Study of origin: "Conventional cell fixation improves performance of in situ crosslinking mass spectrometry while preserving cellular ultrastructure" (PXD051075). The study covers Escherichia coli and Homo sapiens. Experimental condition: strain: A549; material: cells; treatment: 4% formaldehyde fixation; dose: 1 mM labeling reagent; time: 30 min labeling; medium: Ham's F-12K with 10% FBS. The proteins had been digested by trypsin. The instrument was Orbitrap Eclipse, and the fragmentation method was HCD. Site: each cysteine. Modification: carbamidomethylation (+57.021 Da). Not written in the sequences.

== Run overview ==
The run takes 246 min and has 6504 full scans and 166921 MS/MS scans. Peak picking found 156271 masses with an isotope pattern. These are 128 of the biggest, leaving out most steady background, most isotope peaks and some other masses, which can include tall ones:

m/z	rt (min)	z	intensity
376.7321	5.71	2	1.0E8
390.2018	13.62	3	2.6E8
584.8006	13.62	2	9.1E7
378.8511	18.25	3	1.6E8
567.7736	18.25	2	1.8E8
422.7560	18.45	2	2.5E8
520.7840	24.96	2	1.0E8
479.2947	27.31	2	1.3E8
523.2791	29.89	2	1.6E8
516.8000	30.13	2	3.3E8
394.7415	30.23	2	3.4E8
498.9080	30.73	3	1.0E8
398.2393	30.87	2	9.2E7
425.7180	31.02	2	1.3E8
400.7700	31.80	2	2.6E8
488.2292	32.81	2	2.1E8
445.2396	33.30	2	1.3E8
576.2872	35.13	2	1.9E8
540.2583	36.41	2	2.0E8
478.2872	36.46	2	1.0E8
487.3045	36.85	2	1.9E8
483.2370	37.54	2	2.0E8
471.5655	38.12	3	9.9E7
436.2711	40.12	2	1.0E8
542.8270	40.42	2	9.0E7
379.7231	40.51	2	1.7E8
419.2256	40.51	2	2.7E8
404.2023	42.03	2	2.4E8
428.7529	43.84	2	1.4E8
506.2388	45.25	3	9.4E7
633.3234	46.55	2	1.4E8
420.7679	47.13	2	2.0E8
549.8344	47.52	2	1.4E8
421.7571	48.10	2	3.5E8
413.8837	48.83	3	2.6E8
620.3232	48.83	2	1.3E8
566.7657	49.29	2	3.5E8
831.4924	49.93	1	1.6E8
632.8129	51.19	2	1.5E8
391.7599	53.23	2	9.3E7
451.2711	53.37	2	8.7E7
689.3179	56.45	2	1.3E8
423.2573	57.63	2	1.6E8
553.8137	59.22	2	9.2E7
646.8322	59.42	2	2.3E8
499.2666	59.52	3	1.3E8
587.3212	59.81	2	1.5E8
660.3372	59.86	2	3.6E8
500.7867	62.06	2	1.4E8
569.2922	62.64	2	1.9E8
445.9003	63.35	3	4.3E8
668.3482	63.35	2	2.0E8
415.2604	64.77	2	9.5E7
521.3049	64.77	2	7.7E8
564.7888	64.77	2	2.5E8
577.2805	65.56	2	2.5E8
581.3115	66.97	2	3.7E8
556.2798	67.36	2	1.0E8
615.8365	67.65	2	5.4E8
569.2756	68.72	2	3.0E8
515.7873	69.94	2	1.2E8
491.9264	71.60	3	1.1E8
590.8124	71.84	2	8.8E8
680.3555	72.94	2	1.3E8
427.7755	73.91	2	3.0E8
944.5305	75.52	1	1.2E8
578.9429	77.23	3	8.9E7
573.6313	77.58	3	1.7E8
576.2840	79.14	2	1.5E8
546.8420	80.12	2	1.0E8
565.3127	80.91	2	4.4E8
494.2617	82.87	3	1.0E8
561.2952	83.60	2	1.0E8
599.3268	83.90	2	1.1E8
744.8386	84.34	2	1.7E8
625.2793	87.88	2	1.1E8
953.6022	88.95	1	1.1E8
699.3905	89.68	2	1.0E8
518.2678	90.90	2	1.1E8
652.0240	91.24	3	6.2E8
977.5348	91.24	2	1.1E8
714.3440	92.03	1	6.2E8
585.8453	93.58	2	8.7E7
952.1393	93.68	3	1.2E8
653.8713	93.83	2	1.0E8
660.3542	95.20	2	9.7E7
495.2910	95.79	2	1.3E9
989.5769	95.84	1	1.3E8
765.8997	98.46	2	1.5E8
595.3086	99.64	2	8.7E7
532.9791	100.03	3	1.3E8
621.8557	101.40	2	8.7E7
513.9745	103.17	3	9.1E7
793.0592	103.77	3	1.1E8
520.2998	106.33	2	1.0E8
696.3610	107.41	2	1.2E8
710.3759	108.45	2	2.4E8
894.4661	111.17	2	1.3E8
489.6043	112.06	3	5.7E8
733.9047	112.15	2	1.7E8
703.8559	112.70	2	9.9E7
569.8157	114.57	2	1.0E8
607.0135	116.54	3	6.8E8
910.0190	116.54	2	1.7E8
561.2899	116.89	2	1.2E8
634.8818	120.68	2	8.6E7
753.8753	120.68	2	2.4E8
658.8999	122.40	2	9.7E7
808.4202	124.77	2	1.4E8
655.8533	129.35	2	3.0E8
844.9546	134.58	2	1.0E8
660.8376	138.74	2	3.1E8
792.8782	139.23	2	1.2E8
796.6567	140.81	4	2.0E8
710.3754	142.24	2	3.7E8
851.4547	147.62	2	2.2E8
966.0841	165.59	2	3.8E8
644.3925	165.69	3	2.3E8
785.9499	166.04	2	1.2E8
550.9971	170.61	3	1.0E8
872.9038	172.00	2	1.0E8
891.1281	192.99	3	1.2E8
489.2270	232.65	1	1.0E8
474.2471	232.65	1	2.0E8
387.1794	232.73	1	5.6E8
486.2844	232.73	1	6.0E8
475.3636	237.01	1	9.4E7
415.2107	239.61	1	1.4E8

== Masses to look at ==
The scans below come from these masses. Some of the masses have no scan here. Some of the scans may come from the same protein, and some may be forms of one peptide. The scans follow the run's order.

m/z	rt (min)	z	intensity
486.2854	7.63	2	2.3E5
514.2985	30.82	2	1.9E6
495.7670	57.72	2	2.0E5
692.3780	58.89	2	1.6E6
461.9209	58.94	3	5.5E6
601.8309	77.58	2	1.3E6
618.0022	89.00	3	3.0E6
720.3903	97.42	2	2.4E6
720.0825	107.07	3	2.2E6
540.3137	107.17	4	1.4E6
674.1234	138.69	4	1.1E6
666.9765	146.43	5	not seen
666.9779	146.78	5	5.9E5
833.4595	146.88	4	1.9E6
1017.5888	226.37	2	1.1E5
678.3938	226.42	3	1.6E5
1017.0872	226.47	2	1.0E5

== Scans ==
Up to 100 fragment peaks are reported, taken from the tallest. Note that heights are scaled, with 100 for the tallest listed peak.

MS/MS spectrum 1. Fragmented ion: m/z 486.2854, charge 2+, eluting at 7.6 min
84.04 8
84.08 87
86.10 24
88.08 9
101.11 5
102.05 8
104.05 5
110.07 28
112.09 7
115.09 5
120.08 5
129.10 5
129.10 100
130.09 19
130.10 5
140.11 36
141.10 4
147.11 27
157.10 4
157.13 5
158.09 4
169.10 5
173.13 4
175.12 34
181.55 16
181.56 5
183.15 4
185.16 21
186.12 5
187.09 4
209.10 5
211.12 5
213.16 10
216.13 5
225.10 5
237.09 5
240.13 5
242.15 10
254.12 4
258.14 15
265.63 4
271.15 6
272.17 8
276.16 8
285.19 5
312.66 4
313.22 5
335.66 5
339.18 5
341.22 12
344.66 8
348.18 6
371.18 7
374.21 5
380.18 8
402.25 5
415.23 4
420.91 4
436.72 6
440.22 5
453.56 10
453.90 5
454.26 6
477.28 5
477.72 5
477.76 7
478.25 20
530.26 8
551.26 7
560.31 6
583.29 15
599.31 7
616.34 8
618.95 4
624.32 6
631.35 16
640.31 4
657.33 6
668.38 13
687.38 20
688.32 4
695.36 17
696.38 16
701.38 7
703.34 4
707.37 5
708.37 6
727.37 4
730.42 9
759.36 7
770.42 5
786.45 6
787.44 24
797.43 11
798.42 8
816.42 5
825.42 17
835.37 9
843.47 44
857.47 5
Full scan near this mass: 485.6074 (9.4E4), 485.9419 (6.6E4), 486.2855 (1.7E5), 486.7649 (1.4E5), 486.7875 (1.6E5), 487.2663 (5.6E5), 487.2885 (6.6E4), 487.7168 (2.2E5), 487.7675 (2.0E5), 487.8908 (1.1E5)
Annotation: 84.08 imm. K-NH3; 843.47 y7+; 175.12 y1+; 687.38 y5+; 616.34 y4+; 102.05 imm. E; 84.04 imm. E-H2O; 599.31 y4-NH3+; 112.09 imm. R-NH3; 786.45 y6+; 186.12 b2+; 169.10 b2-NH3+; 477.28 p-H2O++; 285.19 b3+; 101.11 a1+; 158.09 y1-NH3+
Possible sequences:
1. KGVAEQK[Propionyl]R: 0.40

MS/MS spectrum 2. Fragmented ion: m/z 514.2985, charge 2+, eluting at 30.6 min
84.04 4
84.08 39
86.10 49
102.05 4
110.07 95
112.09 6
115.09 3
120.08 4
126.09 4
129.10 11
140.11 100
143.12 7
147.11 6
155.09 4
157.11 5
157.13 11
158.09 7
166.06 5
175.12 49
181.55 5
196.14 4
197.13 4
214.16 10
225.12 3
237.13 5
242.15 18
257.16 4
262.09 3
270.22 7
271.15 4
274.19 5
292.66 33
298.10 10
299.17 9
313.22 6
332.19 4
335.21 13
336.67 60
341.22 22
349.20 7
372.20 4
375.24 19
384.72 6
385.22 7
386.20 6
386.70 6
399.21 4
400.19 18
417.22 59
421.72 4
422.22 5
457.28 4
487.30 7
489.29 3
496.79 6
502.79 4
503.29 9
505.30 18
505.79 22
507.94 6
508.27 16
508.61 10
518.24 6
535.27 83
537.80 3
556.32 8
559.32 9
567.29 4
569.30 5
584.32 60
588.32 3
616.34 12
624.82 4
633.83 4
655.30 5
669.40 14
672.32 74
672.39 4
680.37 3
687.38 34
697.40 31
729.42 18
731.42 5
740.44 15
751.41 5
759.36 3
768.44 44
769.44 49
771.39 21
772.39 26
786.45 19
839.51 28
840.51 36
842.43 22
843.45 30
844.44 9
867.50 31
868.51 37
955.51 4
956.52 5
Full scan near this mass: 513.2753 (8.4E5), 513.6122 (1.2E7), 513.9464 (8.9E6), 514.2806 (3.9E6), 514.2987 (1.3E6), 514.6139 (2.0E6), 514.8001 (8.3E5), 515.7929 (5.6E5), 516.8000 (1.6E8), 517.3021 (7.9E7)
Annotation: 175.12 y1+; 768.44 y6-H2O+; 687.38 y5+; 341.22 b3+; 786.45 y6+; 242.15 b2+; 505.30 p-H2O++; 616.34 y4+; 157.13 a1+; 214.16 a2+; 158.09 y1-NH3+; 487.30 y3+; 313.22 a3+; 112.09 imm. R-NH3; 384.72 y6-H2O++; 157.11 y1-H2O+; 271.15 b5++; 84.04 imm. E-H2O; 102.05 imm. E; 225.12 b2-NH3+
Possible sequences:
1. K[Propionyl]GVAEQK[Propionyl]R: 0.85

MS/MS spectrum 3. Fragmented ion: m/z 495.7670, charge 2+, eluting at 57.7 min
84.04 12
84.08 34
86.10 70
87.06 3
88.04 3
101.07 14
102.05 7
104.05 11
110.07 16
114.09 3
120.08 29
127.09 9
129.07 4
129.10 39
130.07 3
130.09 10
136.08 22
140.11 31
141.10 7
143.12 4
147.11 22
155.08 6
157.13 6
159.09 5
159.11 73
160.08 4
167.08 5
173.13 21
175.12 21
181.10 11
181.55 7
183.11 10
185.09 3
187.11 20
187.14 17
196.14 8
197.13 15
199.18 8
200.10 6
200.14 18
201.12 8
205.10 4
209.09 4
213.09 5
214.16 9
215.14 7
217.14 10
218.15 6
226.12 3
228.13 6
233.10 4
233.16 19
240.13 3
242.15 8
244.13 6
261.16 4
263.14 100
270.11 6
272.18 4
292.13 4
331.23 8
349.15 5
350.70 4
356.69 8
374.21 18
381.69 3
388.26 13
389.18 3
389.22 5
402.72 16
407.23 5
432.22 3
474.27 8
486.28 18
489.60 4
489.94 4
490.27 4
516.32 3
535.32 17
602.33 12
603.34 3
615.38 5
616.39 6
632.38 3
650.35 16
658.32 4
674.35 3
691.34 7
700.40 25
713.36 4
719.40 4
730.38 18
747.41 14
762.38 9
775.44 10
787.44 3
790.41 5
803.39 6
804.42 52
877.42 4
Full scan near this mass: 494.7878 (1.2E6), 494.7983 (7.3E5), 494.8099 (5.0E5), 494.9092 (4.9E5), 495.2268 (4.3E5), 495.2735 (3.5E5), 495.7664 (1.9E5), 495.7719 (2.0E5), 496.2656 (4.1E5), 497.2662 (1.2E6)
Annotation: 159.11 a2+; 804.42 y7+; 129.10 y1-H2O+; 84.08 imm. K-NH3; 120.08 imm. F; 147.11 y1+; 187.11 b2+; 374.21 y6++; 730.38 y6-NH3+; 535.32 y4+; 650.35 y5+; 402.72 y7++; 747.41 y6+; 388.26 y3+; 130.09 y1-NH3+; 331.23 y2+; 244.13 b3+; 270.11 GPD internal; 389.22 FGK[Propionyl] internal; 226.12 b3-H2O+; 88.04 imm. D
Possible sequences:
1. SVGPDFGK[Propionyl]K: 0.90

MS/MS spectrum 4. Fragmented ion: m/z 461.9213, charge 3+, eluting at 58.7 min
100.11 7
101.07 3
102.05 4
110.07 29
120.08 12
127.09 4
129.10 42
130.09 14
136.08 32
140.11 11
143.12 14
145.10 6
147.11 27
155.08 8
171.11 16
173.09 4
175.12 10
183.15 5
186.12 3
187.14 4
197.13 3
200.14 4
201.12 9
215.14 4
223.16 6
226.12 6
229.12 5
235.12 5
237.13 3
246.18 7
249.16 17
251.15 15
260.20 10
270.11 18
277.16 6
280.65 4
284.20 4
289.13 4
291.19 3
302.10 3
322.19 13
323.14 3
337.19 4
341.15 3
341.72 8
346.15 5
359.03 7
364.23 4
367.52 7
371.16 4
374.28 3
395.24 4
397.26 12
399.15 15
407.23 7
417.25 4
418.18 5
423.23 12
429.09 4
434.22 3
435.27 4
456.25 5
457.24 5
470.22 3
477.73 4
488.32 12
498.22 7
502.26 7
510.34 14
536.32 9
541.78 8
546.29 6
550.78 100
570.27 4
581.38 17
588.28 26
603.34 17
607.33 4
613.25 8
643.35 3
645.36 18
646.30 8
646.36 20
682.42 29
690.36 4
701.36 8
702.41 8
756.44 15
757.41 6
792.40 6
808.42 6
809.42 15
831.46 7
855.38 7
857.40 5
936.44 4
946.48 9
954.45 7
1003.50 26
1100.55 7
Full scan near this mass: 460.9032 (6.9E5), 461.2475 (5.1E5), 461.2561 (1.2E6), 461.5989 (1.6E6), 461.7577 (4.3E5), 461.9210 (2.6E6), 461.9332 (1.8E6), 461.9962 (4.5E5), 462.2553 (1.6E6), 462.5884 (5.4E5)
Annotation: 550.78 y10++; 129.10 y1-H2O+; 147.11 y1+; 1003.50 y9+; 270.11 PGD internal; 603.34 y5+; 171.11 b2+; 399.15 PGDE internal; 130.09 y1-NH3+; 143.12 a2+; 488.32 y4+; 946.48 y8+; 702.41 y6+; 613.25 PGDEVD internal; 541.78 y10-H2O++; 407.23 y7-H2O++; 367.52 y10+++; 498.22 PGDEV internal; 1100.55 y10+; 246.18 y2+; 831.46 y7+; 502.26 y9++; 456.25 p-NH3+++; 457.24 VDNK internal; 102.05 imm. E; 284.20 b3+; 302.10 GDE internal; 374.28 y3+
Possible sequences:
1. LGLPGDEVDNKVK: 0.99
Probably mixed in: CKELGITALHIK, 3+, precursor 461.60. Ions: 260.20 y2+; 289.13 b2+; 397.26 y3+; 418.18 b3+; 510.34 y4+; 581.38 y5+; 588.28 b5+; 682.42 y6+; 701.36 b6+

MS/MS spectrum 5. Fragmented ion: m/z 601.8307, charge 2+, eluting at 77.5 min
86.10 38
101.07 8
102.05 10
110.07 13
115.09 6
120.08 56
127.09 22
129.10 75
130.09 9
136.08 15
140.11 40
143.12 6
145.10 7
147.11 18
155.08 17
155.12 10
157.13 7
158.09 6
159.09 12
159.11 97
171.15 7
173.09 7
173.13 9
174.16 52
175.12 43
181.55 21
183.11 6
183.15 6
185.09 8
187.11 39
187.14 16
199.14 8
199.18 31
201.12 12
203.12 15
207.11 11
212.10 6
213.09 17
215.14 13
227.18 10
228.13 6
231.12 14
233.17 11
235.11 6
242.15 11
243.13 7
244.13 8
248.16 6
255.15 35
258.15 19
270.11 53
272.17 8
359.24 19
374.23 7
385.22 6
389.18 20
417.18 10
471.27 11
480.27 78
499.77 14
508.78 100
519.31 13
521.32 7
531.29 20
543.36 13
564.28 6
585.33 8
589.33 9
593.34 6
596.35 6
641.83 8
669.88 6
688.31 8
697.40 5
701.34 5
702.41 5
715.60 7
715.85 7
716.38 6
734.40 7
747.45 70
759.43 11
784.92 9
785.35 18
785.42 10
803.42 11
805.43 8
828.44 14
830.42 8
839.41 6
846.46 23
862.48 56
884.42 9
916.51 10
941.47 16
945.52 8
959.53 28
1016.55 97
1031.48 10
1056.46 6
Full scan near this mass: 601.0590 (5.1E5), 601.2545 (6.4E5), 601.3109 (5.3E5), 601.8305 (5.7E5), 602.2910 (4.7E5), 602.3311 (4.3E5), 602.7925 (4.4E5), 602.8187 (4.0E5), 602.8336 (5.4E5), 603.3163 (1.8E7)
Against scan 3, the neutral mass is about 212.13 Da heavier. Recurring here: that scan's b2+ and b3+. Shifted by that mass: that scan's y1+ to 359.24 (y2+ here), y2+ to 543.36 (y3+ here), y4+ to 747.45 (y5+ here), y5+ to 862.48 (y6+ here), y6+ to 959.53 (y7+ here).
Annotation: 508.78 y8++; 159.11 a2+; 1016.55 y8+; 480.27 y7++; 747.45 y5+; 862.48 y6+; 120.08 imm. F; 270.11 GPD internal; 175.12 y1+; 187.11 b2+; 959.53 y7+; 127.09 GP-CO internal; 359.24 y2+; 213.09 PD internal; 155.08 GP internal; 499.77 y8-H2O++; 543.36 y3+; 242.15 GK[Propionyl] internal; 471.27 y7-H2O++; 785.42 PDFGK[Propionyl]K[Propionyl] internal; 417.18 GPDF internal; 185.09 PD-CO internal; 244.13 b3+; 374.23 y5++; 158.09 y1-NH3+
Possible sequences:
1. SVGPDFGK[Propionyl]K[Propionyl]R: 0.90

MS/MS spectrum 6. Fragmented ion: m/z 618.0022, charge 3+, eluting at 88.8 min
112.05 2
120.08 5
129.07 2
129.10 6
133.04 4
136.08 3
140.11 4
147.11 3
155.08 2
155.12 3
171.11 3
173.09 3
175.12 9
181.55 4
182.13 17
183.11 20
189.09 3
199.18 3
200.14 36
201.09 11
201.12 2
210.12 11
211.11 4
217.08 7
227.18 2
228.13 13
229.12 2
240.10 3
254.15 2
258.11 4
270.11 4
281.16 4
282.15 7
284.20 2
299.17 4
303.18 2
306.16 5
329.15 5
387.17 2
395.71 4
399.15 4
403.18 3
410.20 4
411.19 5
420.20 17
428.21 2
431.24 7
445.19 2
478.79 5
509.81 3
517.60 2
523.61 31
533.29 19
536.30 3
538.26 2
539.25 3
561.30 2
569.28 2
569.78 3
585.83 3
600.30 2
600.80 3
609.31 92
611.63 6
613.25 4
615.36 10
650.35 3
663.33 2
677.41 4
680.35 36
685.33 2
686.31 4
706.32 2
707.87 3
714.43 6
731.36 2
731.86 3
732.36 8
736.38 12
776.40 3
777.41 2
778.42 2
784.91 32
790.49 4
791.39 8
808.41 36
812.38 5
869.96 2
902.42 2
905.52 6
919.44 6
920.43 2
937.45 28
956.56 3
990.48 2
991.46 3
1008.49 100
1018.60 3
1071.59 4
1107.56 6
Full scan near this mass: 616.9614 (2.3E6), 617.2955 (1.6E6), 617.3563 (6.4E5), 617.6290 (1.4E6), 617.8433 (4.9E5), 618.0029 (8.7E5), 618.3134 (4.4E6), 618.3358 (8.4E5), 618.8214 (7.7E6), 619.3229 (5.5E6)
Annotation: 784.91 y15++; 523.61 y15+++; 736.38 y14++; 615.36 y6+; 175.12 y1+; 431.24 y5+; 714.43 y7+; 478.79 y9++; 1071.59 y10+; 536.30 y10++; 776.40 y15-NH3++; 707.87 y13++; 650.35 y12++; 956.56 y9+; 171.11 b2+; 585.83 y11++; 561.30 y16+++; 284.20 b3+; 869.96 y17++; 303.18 y3+
Possible sequences:
1. LGLPGDEVDNKVK[Propionyl]GAAGR: 0.40

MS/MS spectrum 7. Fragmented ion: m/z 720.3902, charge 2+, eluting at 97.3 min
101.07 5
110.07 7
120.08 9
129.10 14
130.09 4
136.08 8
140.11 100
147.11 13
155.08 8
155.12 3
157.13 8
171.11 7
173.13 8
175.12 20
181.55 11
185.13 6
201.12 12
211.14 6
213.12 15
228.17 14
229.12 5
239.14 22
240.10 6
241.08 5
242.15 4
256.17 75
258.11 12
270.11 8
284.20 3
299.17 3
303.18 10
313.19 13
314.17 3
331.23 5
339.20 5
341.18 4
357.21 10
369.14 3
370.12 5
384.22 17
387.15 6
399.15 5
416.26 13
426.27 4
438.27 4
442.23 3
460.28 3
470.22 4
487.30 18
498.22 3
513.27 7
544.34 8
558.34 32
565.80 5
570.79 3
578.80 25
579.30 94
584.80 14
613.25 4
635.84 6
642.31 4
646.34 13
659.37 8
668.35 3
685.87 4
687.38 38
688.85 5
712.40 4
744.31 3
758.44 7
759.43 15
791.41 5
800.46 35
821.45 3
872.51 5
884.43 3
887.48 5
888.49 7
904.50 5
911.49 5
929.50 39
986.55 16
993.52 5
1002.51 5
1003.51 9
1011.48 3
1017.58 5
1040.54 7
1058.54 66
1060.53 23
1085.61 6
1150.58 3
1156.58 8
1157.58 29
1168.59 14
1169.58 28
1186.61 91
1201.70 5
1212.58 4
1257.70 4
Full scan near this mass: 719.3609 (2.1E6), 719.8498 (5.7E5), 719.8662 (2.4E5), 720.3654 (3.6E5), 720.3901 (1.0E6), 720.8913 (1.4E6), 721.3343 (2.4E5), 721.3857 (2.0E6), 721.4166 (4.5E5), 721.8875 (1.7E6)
Annotation: 578.80 y10++; 129.10 y1-H2O+; 228.17 y2-H2O+; 147.11 y1+; 1156.58 y10+; 659.37 y5+; 544.34 y4+; 171.11 b2+; 758.44 y6+; 887.48 y7+; 1002.51 y8+; 130.09 y1-NH3+; 438.27 b5+; 284.20 b3+
Possible sequences:
1. LGLPGDEVDNK[Propionyl]VK: 0.40

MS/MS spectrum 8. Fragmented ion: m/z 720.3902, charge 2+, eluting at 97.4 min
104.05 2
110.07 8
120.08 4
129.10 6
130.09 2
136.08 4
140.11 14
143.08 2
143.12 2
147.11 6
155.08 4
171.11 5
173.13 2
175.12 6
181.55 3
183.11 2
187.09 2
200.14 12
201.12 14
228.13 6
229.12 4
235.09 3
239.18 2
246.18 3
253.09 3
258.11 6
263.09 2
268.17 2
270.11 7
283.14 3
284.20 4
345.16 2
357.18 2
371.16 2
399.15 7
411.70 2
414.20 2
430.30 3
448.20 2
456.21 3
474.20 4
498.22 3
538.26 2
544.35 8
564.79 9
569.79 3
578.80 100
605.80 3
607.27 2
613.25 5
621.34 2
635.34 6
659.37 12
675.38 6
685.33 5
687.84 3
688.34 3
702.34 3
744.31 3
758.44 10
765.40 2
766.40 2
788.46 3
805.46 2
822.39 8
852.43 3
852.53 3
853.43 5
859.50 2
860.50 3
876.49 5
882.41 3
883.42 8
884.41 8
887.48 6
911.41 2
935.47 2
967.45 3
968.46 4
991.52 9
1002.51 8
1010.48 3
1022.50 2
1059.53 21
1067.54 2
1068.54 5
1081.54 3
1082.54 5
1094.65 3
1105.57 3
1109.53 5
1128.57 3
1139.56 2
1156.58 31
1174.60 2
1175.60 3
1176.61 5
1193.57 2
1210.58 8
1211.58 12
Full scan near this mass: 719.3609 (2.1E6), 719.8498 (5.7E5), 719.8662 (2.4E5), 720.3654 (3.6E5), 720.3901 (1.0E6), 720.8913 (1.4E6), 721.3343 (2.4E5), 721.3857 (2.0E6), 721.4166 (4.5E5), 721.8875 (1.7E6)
Compared with scan 4, this peptide measures about 56.02 Da heavier. The peaks in common include that scan's b2+, b3+, y1+ and y2+. Moved by the same mass: scan 4's y3+ to 430.30, y4+ to 544.35, y5+ to 659.37, y6+ to 758.44, y7+ to 887.48.
Annotation: 578.80 y10++; 1156.58 y10+; 1059.53 y9+; 201.12 EV-CO internal; 659.37 y5+; 758.44 y6+; 544.35 y4+; 1002.51 y8+; 270.11 PGD internal; 399.15 PGDE internal; 147.11 y1+; 635.34 y11++; 129.10 y1-H2O+; 887.48 y7+; 613.25 PGDEVD internal; 171.11 b2+; 155.08 PG internal; 229.12 EV internal; 284.20 b3+; 498.22 PGDEV internal; 1010.48 b10+; 569.79 y10-H2O++; 430.30 y3+; 246.18 y2+; 130.09 y1-NH3+; 414.20 DNK[Propionyl] internal; 1139.56 y10-NH3+; 143.12 a2+; 268.17 GLP internal
Possible sequences:
1. LGLPGDEVDNK[Propionyl]VK: 0.90

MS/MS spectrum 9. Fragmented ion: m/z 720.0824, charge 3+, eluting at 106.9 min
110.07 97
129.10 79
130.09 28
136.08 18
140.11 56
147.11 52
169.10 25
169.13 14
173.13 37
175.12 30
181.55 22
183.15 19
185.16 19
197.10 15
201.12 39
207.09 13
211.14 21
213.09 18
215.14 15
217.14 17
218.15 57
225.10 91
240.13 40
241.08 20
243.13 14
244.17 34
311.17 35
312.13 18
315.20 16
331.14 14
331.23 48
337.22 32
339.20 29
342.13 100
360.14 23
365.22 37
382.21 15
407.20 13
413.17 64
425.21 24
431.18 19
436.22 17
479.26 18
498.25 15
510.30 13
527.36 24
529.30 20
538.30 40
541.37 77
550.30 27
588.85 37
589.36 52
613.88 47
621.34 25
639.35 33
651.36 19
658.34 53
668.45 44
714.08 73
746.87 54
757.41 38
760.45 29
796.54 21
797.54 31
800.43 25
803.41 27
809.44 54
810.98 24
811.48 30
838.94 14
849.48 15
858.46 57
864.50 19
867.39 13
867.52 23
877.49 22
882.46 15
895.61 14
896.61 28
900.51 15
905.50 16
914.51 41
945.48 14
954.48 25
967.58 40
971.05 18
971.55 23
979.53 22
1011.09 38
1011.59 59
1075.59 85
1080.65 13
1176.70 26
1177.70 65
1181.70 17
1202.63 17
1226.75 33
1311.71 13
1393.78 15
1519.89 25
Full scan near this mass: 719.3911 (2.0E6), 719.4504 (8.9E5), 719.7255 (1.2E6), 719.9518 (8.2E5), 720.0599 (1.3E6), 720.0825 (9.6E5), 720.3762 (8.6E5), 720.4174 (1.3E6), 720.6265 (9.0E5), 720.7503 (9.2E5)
Annotation: 110.07 imm. H; 225.10 b2+; 129.10 y1-H2O+; 541.37 y5+; 714.08 p-H2O+++; 1011.59 y9+; 218.15 y2+; 809.44 b15++; 147.11 y1+; 331.23 y3+; 914.51 b17++; 967.58 y18++; 538.30 b5+; 201.12 y2-NH3+; 1011.09 y19++; 311.17 b6-H2O++; 639.35 b6+; 811.48 y15++ 13C; 760.45 y14++; 339.20 PLQ internal; 130.09 y1-NH3+; 800.43 b15-H2O++; 1519.89 y14+; 621.34 b6-H2O+; 425.21 b4+; 810.98 y15++; 867.52 y16++; 312.13 b3+; 971.05 b18++; 1181.70 y11+; 905.50 b17-H2O++; 197.10 a2+; 849.48 b8+; 407.20 b4-H2O+; 510.30 a5+; 207.09 b2-H2O+
Possible sequences:
1. HSSLITPLQAVAQRDPIIAK: 0.99
Probably mixed in: KNHEEEVKGLQAQIASSGLTVEVDAPK, 4+, precursor 720.13. Ions: 244.17 y2+; 315.20 y3+; 529.30 y5+; 658.34 y6+; 757.41 y7+; 858.46 y8+; 971.55 y9+; 1202.63 y12+

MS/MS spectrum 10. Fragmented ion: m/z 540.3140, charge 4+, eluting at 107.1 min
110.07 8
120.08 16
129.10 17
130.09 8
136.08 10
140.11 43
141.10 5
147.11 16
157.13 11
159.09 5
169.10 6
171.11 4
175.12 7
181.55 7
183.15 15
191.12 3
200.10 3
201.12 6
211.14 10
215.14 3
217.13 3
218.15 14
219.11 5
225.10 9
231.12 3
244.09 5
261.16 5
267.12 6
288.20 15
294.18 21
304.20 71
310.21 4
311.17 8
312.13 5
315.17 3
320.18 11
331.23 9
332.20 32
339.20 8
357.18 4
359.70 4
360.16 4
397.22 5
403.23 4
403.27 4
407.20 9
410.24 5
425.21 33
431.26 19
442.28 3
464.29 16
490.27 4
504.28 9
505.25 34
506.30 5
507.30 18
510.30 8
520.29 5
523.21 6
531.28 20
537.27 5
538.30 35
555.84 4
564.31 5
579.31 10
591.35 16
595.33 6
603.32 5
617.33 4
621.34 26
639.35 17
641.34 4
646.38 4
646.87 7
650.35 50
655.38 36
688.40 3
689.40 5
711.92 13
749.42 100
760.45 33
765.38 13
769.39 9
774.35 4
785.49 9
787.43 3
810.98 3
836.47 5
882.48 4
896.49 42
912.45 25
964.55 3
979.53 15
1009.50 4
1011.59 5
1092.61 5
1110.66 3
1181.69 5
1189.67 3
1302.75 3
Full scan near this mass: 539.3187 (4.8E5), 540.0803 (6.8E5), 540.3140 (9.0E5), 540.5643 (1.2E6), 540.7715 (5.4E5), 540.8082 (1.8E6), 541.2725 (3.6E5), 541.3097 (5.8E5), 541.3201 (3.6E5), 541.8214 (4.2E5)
The same neutral mass as scan 9, at another charge and at about the same time. Recurring here: that scan's b6+, y1+, y2+, y3+, y9+, y11+, y14++ and y15++.
Annotation: 655.38 y12++; 538.30 b5+; 425.21 b4+; 760.45 y14++; 621.34 b6-H2O+; 507.30 y14+++; 129.10 y1-H2O+; 639.35 b6+; 591.35 y11++; 147.11 y1+; 218.15 y2+; 711.92 y13++; 320.18 b6++; 331.23 y3+; 225.10 b2+; 407.20 b4-H2O+; 110.07 imm. H; 130.09 y1-NH3+; 311.17 b6-H2O++; 339.20 PLQ internal; 510.30 a5+; 646.87 y12-NH3++; 201.12 y2-NH3+; 1011.59 y9+; 520.29 b5-H2O+; 312.13 b3+; 506.30 y9++; 397.22 a4+; 410.24 PLQA internal; 1181.69 y11+; 359.70 b7-H2O++; 555.84 y10++; 646.38 y12-H2O++; 1110.66 y10+; 810.98 y15++
Possible sequences:
1. HSSLITPLQAVAQRDPIIAK: 0.99
Probably mixed in: APFDLFENK, 2+, precursor 540.77. Ions: 169.10 b2+; 261.16 y2+; 537.27 y4+; 650.35 y5+; 765.38 y6+; 912.45 y7+; 1009.50 y8+

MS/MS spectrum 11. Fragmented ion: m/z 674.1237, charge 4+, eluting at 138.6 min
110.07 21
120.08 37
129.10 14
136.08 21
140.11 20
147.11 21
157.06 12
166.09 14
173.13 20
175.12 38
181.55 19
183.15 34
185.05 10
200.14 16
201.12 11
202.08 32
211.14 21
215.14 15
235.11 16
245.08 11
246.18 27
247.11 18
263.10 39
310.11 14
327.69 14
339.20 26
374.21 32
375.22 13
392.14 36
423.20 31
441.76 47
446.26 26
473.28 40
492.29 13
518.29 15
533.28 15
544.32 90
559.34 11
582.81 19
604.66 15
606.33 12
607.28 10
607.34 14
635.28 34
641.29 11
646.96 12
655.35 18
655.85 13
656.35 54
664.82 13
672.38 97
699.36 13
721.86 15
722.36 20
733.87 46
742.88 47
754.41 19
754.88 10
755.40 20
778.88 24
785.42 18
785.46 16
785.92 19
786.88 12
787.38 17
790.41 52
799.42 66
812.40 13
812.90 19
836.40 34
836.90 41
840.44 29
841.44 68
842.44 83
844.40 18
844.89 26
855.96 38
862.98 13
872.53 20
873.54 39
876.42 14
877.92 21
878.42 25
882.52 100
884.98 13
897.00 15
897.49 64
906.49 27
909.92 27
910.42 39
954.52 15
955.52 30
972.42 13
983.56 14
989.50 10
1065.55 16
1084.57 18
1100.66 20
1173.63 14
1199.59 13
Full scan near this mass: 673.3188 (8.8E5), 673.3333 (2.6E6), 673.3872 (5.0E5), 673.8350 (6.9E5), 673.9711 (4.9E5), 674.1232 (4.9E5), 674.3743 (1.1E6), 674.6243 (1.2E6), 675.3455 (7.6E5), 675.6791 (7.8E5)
Annotation: 882.52 y8+; 672.38 y6+; 544.32 y5+; 799.42 b14++; 897.49 b16-H2O++; 790.41 b14-H2O++; 441.76 y8++; 742.88 b13++; 733.87 b13-H2O++; 473.28 y4+; 855.96 b15++; 175.12 y1+; 635.28 b6+; 183.15 LP-CO internal; 374.21 y3+; 423.20 b4+; 906.49 b16++; 339.20 PLQ internal; 110.07 imm. H; 211.14 LP internal; 173.13 SL-CO internal; 655.35 y6-NH3+; 785.46 y7+; 533.28 b14+++; 215.14 IT internal; 604.66 b16+++; 983.56 y9+; 1173.63 b10+; 310.11 b3+; 876.42 b8+; 492.29 y9++; 655.85 b11++; 699.36 b12++; 201.12 SL internal; 989.50 b9+
Possible sequences:
1. HGDLPDIQIK[Propionyl]HSSLITPLQAVAQR: 0.90

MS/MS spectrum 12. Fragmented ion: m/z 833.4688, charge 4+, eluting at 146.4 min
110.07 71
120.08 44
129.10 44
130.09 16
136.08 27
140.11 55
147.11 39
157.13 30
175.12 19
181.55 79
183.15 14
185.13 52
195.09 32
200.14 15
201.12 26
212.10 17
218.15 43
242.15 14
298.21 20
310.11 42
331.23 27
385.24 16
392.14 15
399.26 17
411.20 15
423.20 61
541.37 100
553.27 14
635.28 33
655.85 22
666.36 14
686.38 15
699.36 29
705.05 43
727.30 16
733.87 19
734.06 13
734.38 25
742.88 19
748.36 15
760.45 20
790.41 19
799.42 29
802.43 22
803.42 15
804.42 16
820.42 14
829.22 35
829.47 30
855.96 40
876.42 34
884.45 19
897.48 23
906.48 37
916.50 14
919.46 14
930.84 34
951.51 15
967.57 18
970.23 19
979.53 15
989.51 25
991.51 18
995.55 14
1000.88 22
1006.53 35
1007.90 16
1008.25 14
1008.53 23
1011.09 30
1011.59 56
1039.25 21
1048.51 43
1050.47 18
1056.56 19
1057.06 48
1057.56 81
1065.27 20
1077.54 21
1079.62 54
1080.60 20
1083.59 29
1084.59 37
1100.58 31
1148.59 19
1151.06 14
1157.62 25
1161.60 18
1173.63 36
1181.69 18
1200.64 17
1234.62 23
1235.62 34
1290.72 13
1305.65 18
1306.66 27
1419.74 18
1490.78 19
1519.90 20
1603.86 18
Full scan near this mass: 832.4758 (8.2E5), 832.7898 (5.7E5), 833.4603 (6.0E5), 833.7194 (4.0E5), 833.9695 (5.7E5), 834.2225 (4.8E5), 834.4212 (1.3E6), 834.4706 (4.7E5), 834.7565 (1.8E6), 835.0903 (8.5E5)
Against scan 11, this peptide measures about 637.38 Da heavier. Recurring here: scan 11's b9+, b10+, b11++, b12++, b13++, b14++, b15++ and b16++. Moved by the same mass, divided by the ion's charge: that scan's y3+ to 1011.59 (y9+ here), y5+ to 1181.69 (y11+ here), y8+ to 1519.90 (y14+ here), y8++ to 760.45 (y14++ here).
Annotation: 541.37 y5+; 110.07 imm. H; 423.20 b4+; 1011.59 y9+; 1079.62 y20++; 185.13 IA internal; 129.10 y1-H2O+; 218.15 y2+; 310.11 b3+; 855.96 b15++; 147.11 y1+; 906.48 b16++; 1173.63 b10+; 829.22 p-NH3++++; 876.42 b8+; 930.84 b25+++; 635.28 b6+; 195.09 b2+; 157.13 IA-CO internal; 1011.09 y19++; 829.47 p-NH3++++ 13C; 699.36 b12++; 799.42 b14++; 331.23 y3+; 201.12 y2-NH3+; 989.51 b9+; 897.48 b16-H2O++; 1000.88 b27+++; 655.85 b11++; 760.45 y14++; 1065.27 y29+++; 298.21 IK[Propionyl] internal; 1519.90 y14+; 970.23 y26+++; 733.87 b13-H2O++; 790.41 b14-H2O++; 742.88 b13++; 967.57 y18++; 1181.69 y11+; 212.10 b4++; 130.09 y1-NH3+; 748.36 b7+; 200.14 y2-H2O+; 242.15 IQ internal
Possible sequences:
1. HGDLPDIQIK[Propionyl]HSSLITPLQAVAQRDPIIAK: 0.90

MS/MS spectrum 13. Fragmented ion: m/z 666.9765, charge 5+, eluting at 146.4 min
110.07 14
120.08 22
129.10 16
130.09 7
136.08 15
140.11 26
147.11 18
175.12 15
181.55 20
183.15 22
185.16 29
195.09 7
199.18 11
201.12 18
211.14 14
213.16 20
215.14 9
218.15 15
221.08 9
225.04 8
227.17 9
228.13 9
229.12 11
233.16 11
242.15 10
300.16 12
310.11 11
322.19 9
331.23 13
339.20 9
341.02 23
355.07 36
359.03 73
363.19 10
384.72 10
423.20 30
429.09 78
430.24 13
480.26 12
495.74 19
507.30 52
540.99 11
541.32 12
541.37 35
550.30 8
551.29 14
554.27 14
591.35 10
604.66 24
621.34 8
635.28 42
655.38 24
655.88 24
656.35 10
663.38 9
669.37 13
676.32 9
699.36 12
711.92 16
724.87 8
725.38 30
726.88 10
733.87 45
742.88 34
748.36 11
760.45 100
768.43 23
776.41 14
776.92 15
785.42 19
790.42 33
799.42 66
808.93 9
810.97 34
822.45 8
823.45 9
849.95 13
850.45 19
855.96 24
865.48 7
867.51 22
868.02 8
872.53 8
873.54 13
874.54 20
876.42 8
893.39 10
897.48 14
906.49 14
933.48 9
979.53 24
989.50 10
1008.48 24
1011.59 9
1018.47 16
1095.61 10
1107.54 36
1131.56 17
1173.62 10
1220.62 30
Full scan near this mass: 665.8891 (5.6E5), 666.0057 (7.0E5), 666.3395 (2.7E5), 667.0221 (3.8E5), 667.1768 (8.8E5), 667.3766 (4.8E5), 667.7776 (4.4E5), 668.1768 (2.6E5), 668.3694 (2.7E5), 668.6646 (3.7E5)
The same neutral mass as scan 12, in a different charge state and at about the same time. The peaks in common include scan 12's b15++, b16++, y1+, y2+, y3+, y5+, y9+ and y14++.
Annotation: 760.45 y14++; 799.42 b14++; 507.30 y14+++; 733.87 b13-H2O++; 635.28 b6+; 541.37 y5+; 742.88 b13++; 810.97 y15++; 790.42 b14-H2O++; 423.20 b4+; 655.88 y12++ 13C; 604.66 b16+++; 655.38 y12++; 855.96 b15++; 183.15 LP-CO internal; 147.11 y1+; 201.12 y2-NH3+; 129.10 y1-H2O+; 711.92 y13++; 218.15 y2+; 110.07 imm. H; 897.48 b16-H2O++; 211.14 LP internal; 906.49 b16++; 331.23 y3+; 541.32 y15+++ 13C; 699.36 b12++; 540.99 y15+++; 748.36 b7+; 310.11 b3+; 199.18 LI-CO internal; 229.12 DL internal; 242.15 IQ internal; 591.35 y11++; 989.50 b9+; 1173.62 b10+; 339.20 PLQ internal; 227.17 LI internal; 322.19 K[Propionyl]H internal; 1011.59 y9+; 215.14 IT internal; 876.42 b8+; 130.09 y1-NH3+; 195.09 b2+
Possible sequences:
1. HGDLPDIQIK[Propionyl]HSSLITPLQAVAQRDPIIAK: 0.90

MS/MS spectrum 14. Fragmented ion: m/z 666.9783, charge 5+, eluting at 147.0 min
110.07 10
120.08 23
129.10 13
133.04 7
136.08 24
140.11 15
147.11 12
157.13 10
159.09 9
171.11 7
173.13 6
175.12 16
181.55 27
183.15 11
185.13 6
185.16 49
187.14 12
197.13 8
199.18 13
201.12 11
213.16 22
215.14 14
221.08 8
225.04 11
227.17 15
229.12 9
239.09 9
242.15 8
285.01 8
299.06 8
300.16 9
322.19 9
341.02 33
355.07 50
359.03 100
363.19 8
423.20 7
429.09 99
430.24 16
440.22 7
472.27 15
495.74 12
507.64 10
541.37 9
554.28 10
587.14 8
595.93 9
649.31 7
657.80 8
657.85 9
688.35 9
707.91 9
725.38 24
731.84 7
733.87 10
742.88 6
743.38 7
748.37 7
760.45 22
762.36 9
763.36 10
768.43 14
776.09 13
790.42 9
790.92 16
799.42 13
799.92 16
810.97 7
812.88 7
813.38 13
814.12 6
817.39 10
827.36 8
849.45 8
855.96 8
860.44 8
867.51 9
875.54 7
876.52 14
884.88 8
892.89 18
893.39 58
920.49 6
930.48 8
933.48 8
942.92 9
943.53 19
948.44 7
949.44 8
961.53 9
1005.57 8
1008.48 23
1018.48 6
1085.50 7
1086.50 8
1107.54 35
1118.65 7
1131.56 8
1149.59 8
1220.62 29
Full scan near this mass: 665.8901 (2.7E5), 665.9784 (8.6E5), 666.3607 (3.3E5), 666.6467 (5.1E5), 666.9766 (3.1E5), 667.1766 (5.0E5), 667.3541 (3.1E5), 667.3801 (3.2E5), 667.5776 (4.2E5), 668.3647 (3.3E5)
Annotation: 760.45 y14++; 799.92 b14++ 13C; 790.92 b14-H2O++ 13C; 129.10 y1-H2O+; 799.42 b14++; 147.11 y1+; 201.12 y2-NH3+; 733.87 b13-H2O++; 110.07 imm. H; 790.42 b14-H2O++; 541.37 y5+; 855.96 b15++; 743.38 b13++ 13C; 423.20 b4+; 748.37 b7+; 810.97 y15++; 742.88 b13++
Possible sequences:
1. HGDLPDIQIK[Propionyl]HSSLITPLQAVAQRDPIIAK: 0.25

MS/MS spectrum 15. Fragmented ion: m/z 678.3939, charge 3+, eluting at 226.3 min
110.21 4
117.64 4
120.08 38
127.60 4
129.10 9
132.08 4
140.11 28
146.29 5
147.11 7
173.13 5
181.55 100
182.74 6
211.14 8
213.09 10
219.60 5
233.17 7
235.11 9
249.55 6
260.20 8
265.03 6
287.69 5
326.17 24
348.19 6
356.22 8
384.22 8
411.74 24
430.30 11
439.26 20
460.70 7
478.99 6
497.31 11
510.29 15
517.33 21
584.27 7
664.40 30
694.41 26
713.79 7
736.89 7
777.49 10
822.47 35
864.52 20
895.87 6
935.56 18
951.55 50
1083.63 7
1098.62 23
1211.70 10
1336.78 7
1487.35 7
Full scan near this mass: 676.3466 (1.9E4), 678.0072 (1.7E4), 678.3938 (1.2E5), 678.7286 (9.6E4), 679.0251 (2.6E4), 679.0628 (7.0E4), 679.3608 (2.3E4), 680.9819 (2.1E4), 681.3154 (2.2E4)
Annotation: 951.55 y9+; 120.08 imm. F; 822.47 b7+; 664.40 y6+; 694.41 b6+; 326.17 b3+; 411.74 b7++; 1098.62 y10+; 517.33 y5+; 439.26 b4+; 864.52 y8+; 935.56 b8+; 510.29 b5+; 430.30 y4+; 497.31 IAK[Propionyl]Q internal; 777.49 y7+; 213.09 b2+; 1211.70 y11+; 129.10 y1-H2O+; 235.11 FS internal; 384.22 AK[Propionyl]Q internal; 260.20 y2+; 211.14 PI internal; 147.11 y1+; 348.19 LFS internal
Possible sequences:
1. DPIIAK[Propionyl]QLFSSLFSGILK: 0.90

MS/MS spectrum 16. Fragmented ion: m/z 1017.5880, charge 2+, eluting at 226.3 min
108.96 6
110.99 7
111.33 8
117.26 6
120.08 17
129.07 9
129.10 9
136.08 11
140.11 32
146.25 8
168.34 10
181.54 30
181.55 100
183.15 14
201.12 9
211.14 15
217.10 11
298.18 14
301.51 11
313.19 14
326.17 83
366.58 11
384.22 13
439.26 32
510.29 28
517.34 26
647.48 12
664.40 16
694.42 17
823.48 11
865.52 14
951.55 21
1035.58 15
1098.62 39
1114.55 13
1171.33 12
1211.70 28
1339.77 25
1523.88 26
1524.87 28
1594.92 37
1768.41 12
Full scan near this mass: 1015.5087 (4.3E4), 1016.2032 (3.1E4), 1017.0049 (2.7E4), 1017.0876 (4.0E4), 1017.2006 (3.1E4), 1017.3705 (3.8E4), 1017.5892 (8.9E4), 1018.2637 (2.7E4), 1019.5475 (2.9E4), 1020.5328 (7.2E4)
Annotation: 326.17 b3+; 1098.62 y10+; 1594.92 y14+; 439.26 b4+; 1211.70 y11+; 510.29 b5+; 1523.88 y13+; 517.34 y5+; 1339.77 y12+; 951.55 y9+; 120.08 imm. F; 694.42 b6+; 664.40 y6+; 211.14 PI internal; 313.19 K[Propionyl]Q internal; 183.15 PI-CO internal; 298.18 a3+; 384.22 AK[Propionyl]Q internal; 201.12 SL internal; 129.10 y1-H2O+
Possible sequences:
1. DPIIAK[Propionyl]QLFSSLFSGILK picked at isotope +1: 0.90

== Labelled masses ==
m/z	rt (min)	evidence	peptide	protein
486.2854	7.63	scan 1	KGVAEQK[Propionyl]R (only a guess)	PRKDC, if the peptide is right
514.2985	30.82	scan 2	K[Propionyl]GVAEQK[Propionyl]R	PRKDC
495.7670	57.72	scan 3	SVGPDFGK[Propionyl]K	PRKDC
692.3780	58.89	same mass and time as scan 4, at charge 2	LGLPGDEVDNKVK	PRKDC
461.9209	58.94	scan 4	LGLPGDEVDNKVK	PRKDC
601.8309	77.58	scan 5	SVGPDFGK[Propionyl]K[Propionyl]R	PRKDC
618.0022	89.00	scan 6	LGLPGDEVDNKVK[Propionyl]GAAGR (only a guess)	PRKDC, if the peptide is right
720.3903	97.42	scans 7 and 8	LGLPGDEVDNK[Propionyl]VK	PRKDC
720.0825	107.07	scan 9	HSSLITPLQAVAQRDPIIAK	PRKDC
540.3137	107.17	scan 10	HSSLITPLQAVAQRDPIIAK	PRKDC
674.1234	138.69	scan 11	HGDLPDIQIK[Propionyl]HSSLITPLQAVAQR	PRKDC
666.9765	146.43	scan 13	HGDLPDIQIK[Propionyl]HSSLITPLQAVAQRDPIIAK	PRKDC
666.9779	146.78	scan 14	HGDLPDIQIK[Propionyl]HSSLITPLQAVAQRDPIIAK (only a guess)	PRKDC, if the peptide is right
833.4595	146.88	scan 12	HGDLPDIQIK[Propionyl]HSSLITPLQAVAQRDPIIAK	PRKDC
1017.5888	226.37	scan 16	DPIIAK[Propionyl]QLFSSLFSGILK picked at isotope +1	PRKDC
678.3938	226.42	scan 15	DPIIAK[Propionyl]QLFSSLFSGILK	PRKDC
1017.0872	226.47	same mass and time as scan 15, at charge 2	DPIIAK[Propionyl]QLFSSLFSGILK	PRKDC

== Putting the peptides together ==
- Scans 2, 3, 4, 5, 8, 9, 10, 11, 12, 13, 15 and 16: 8 peptides of DNA-dependent protein kinase catalytic subunit (PRKDC, P78527). These scans cover residues 2695-2717, 2746-2753 and 2777-2818 of its 4128 residues. Scans 1, 6, 7 and 14 may belong here too.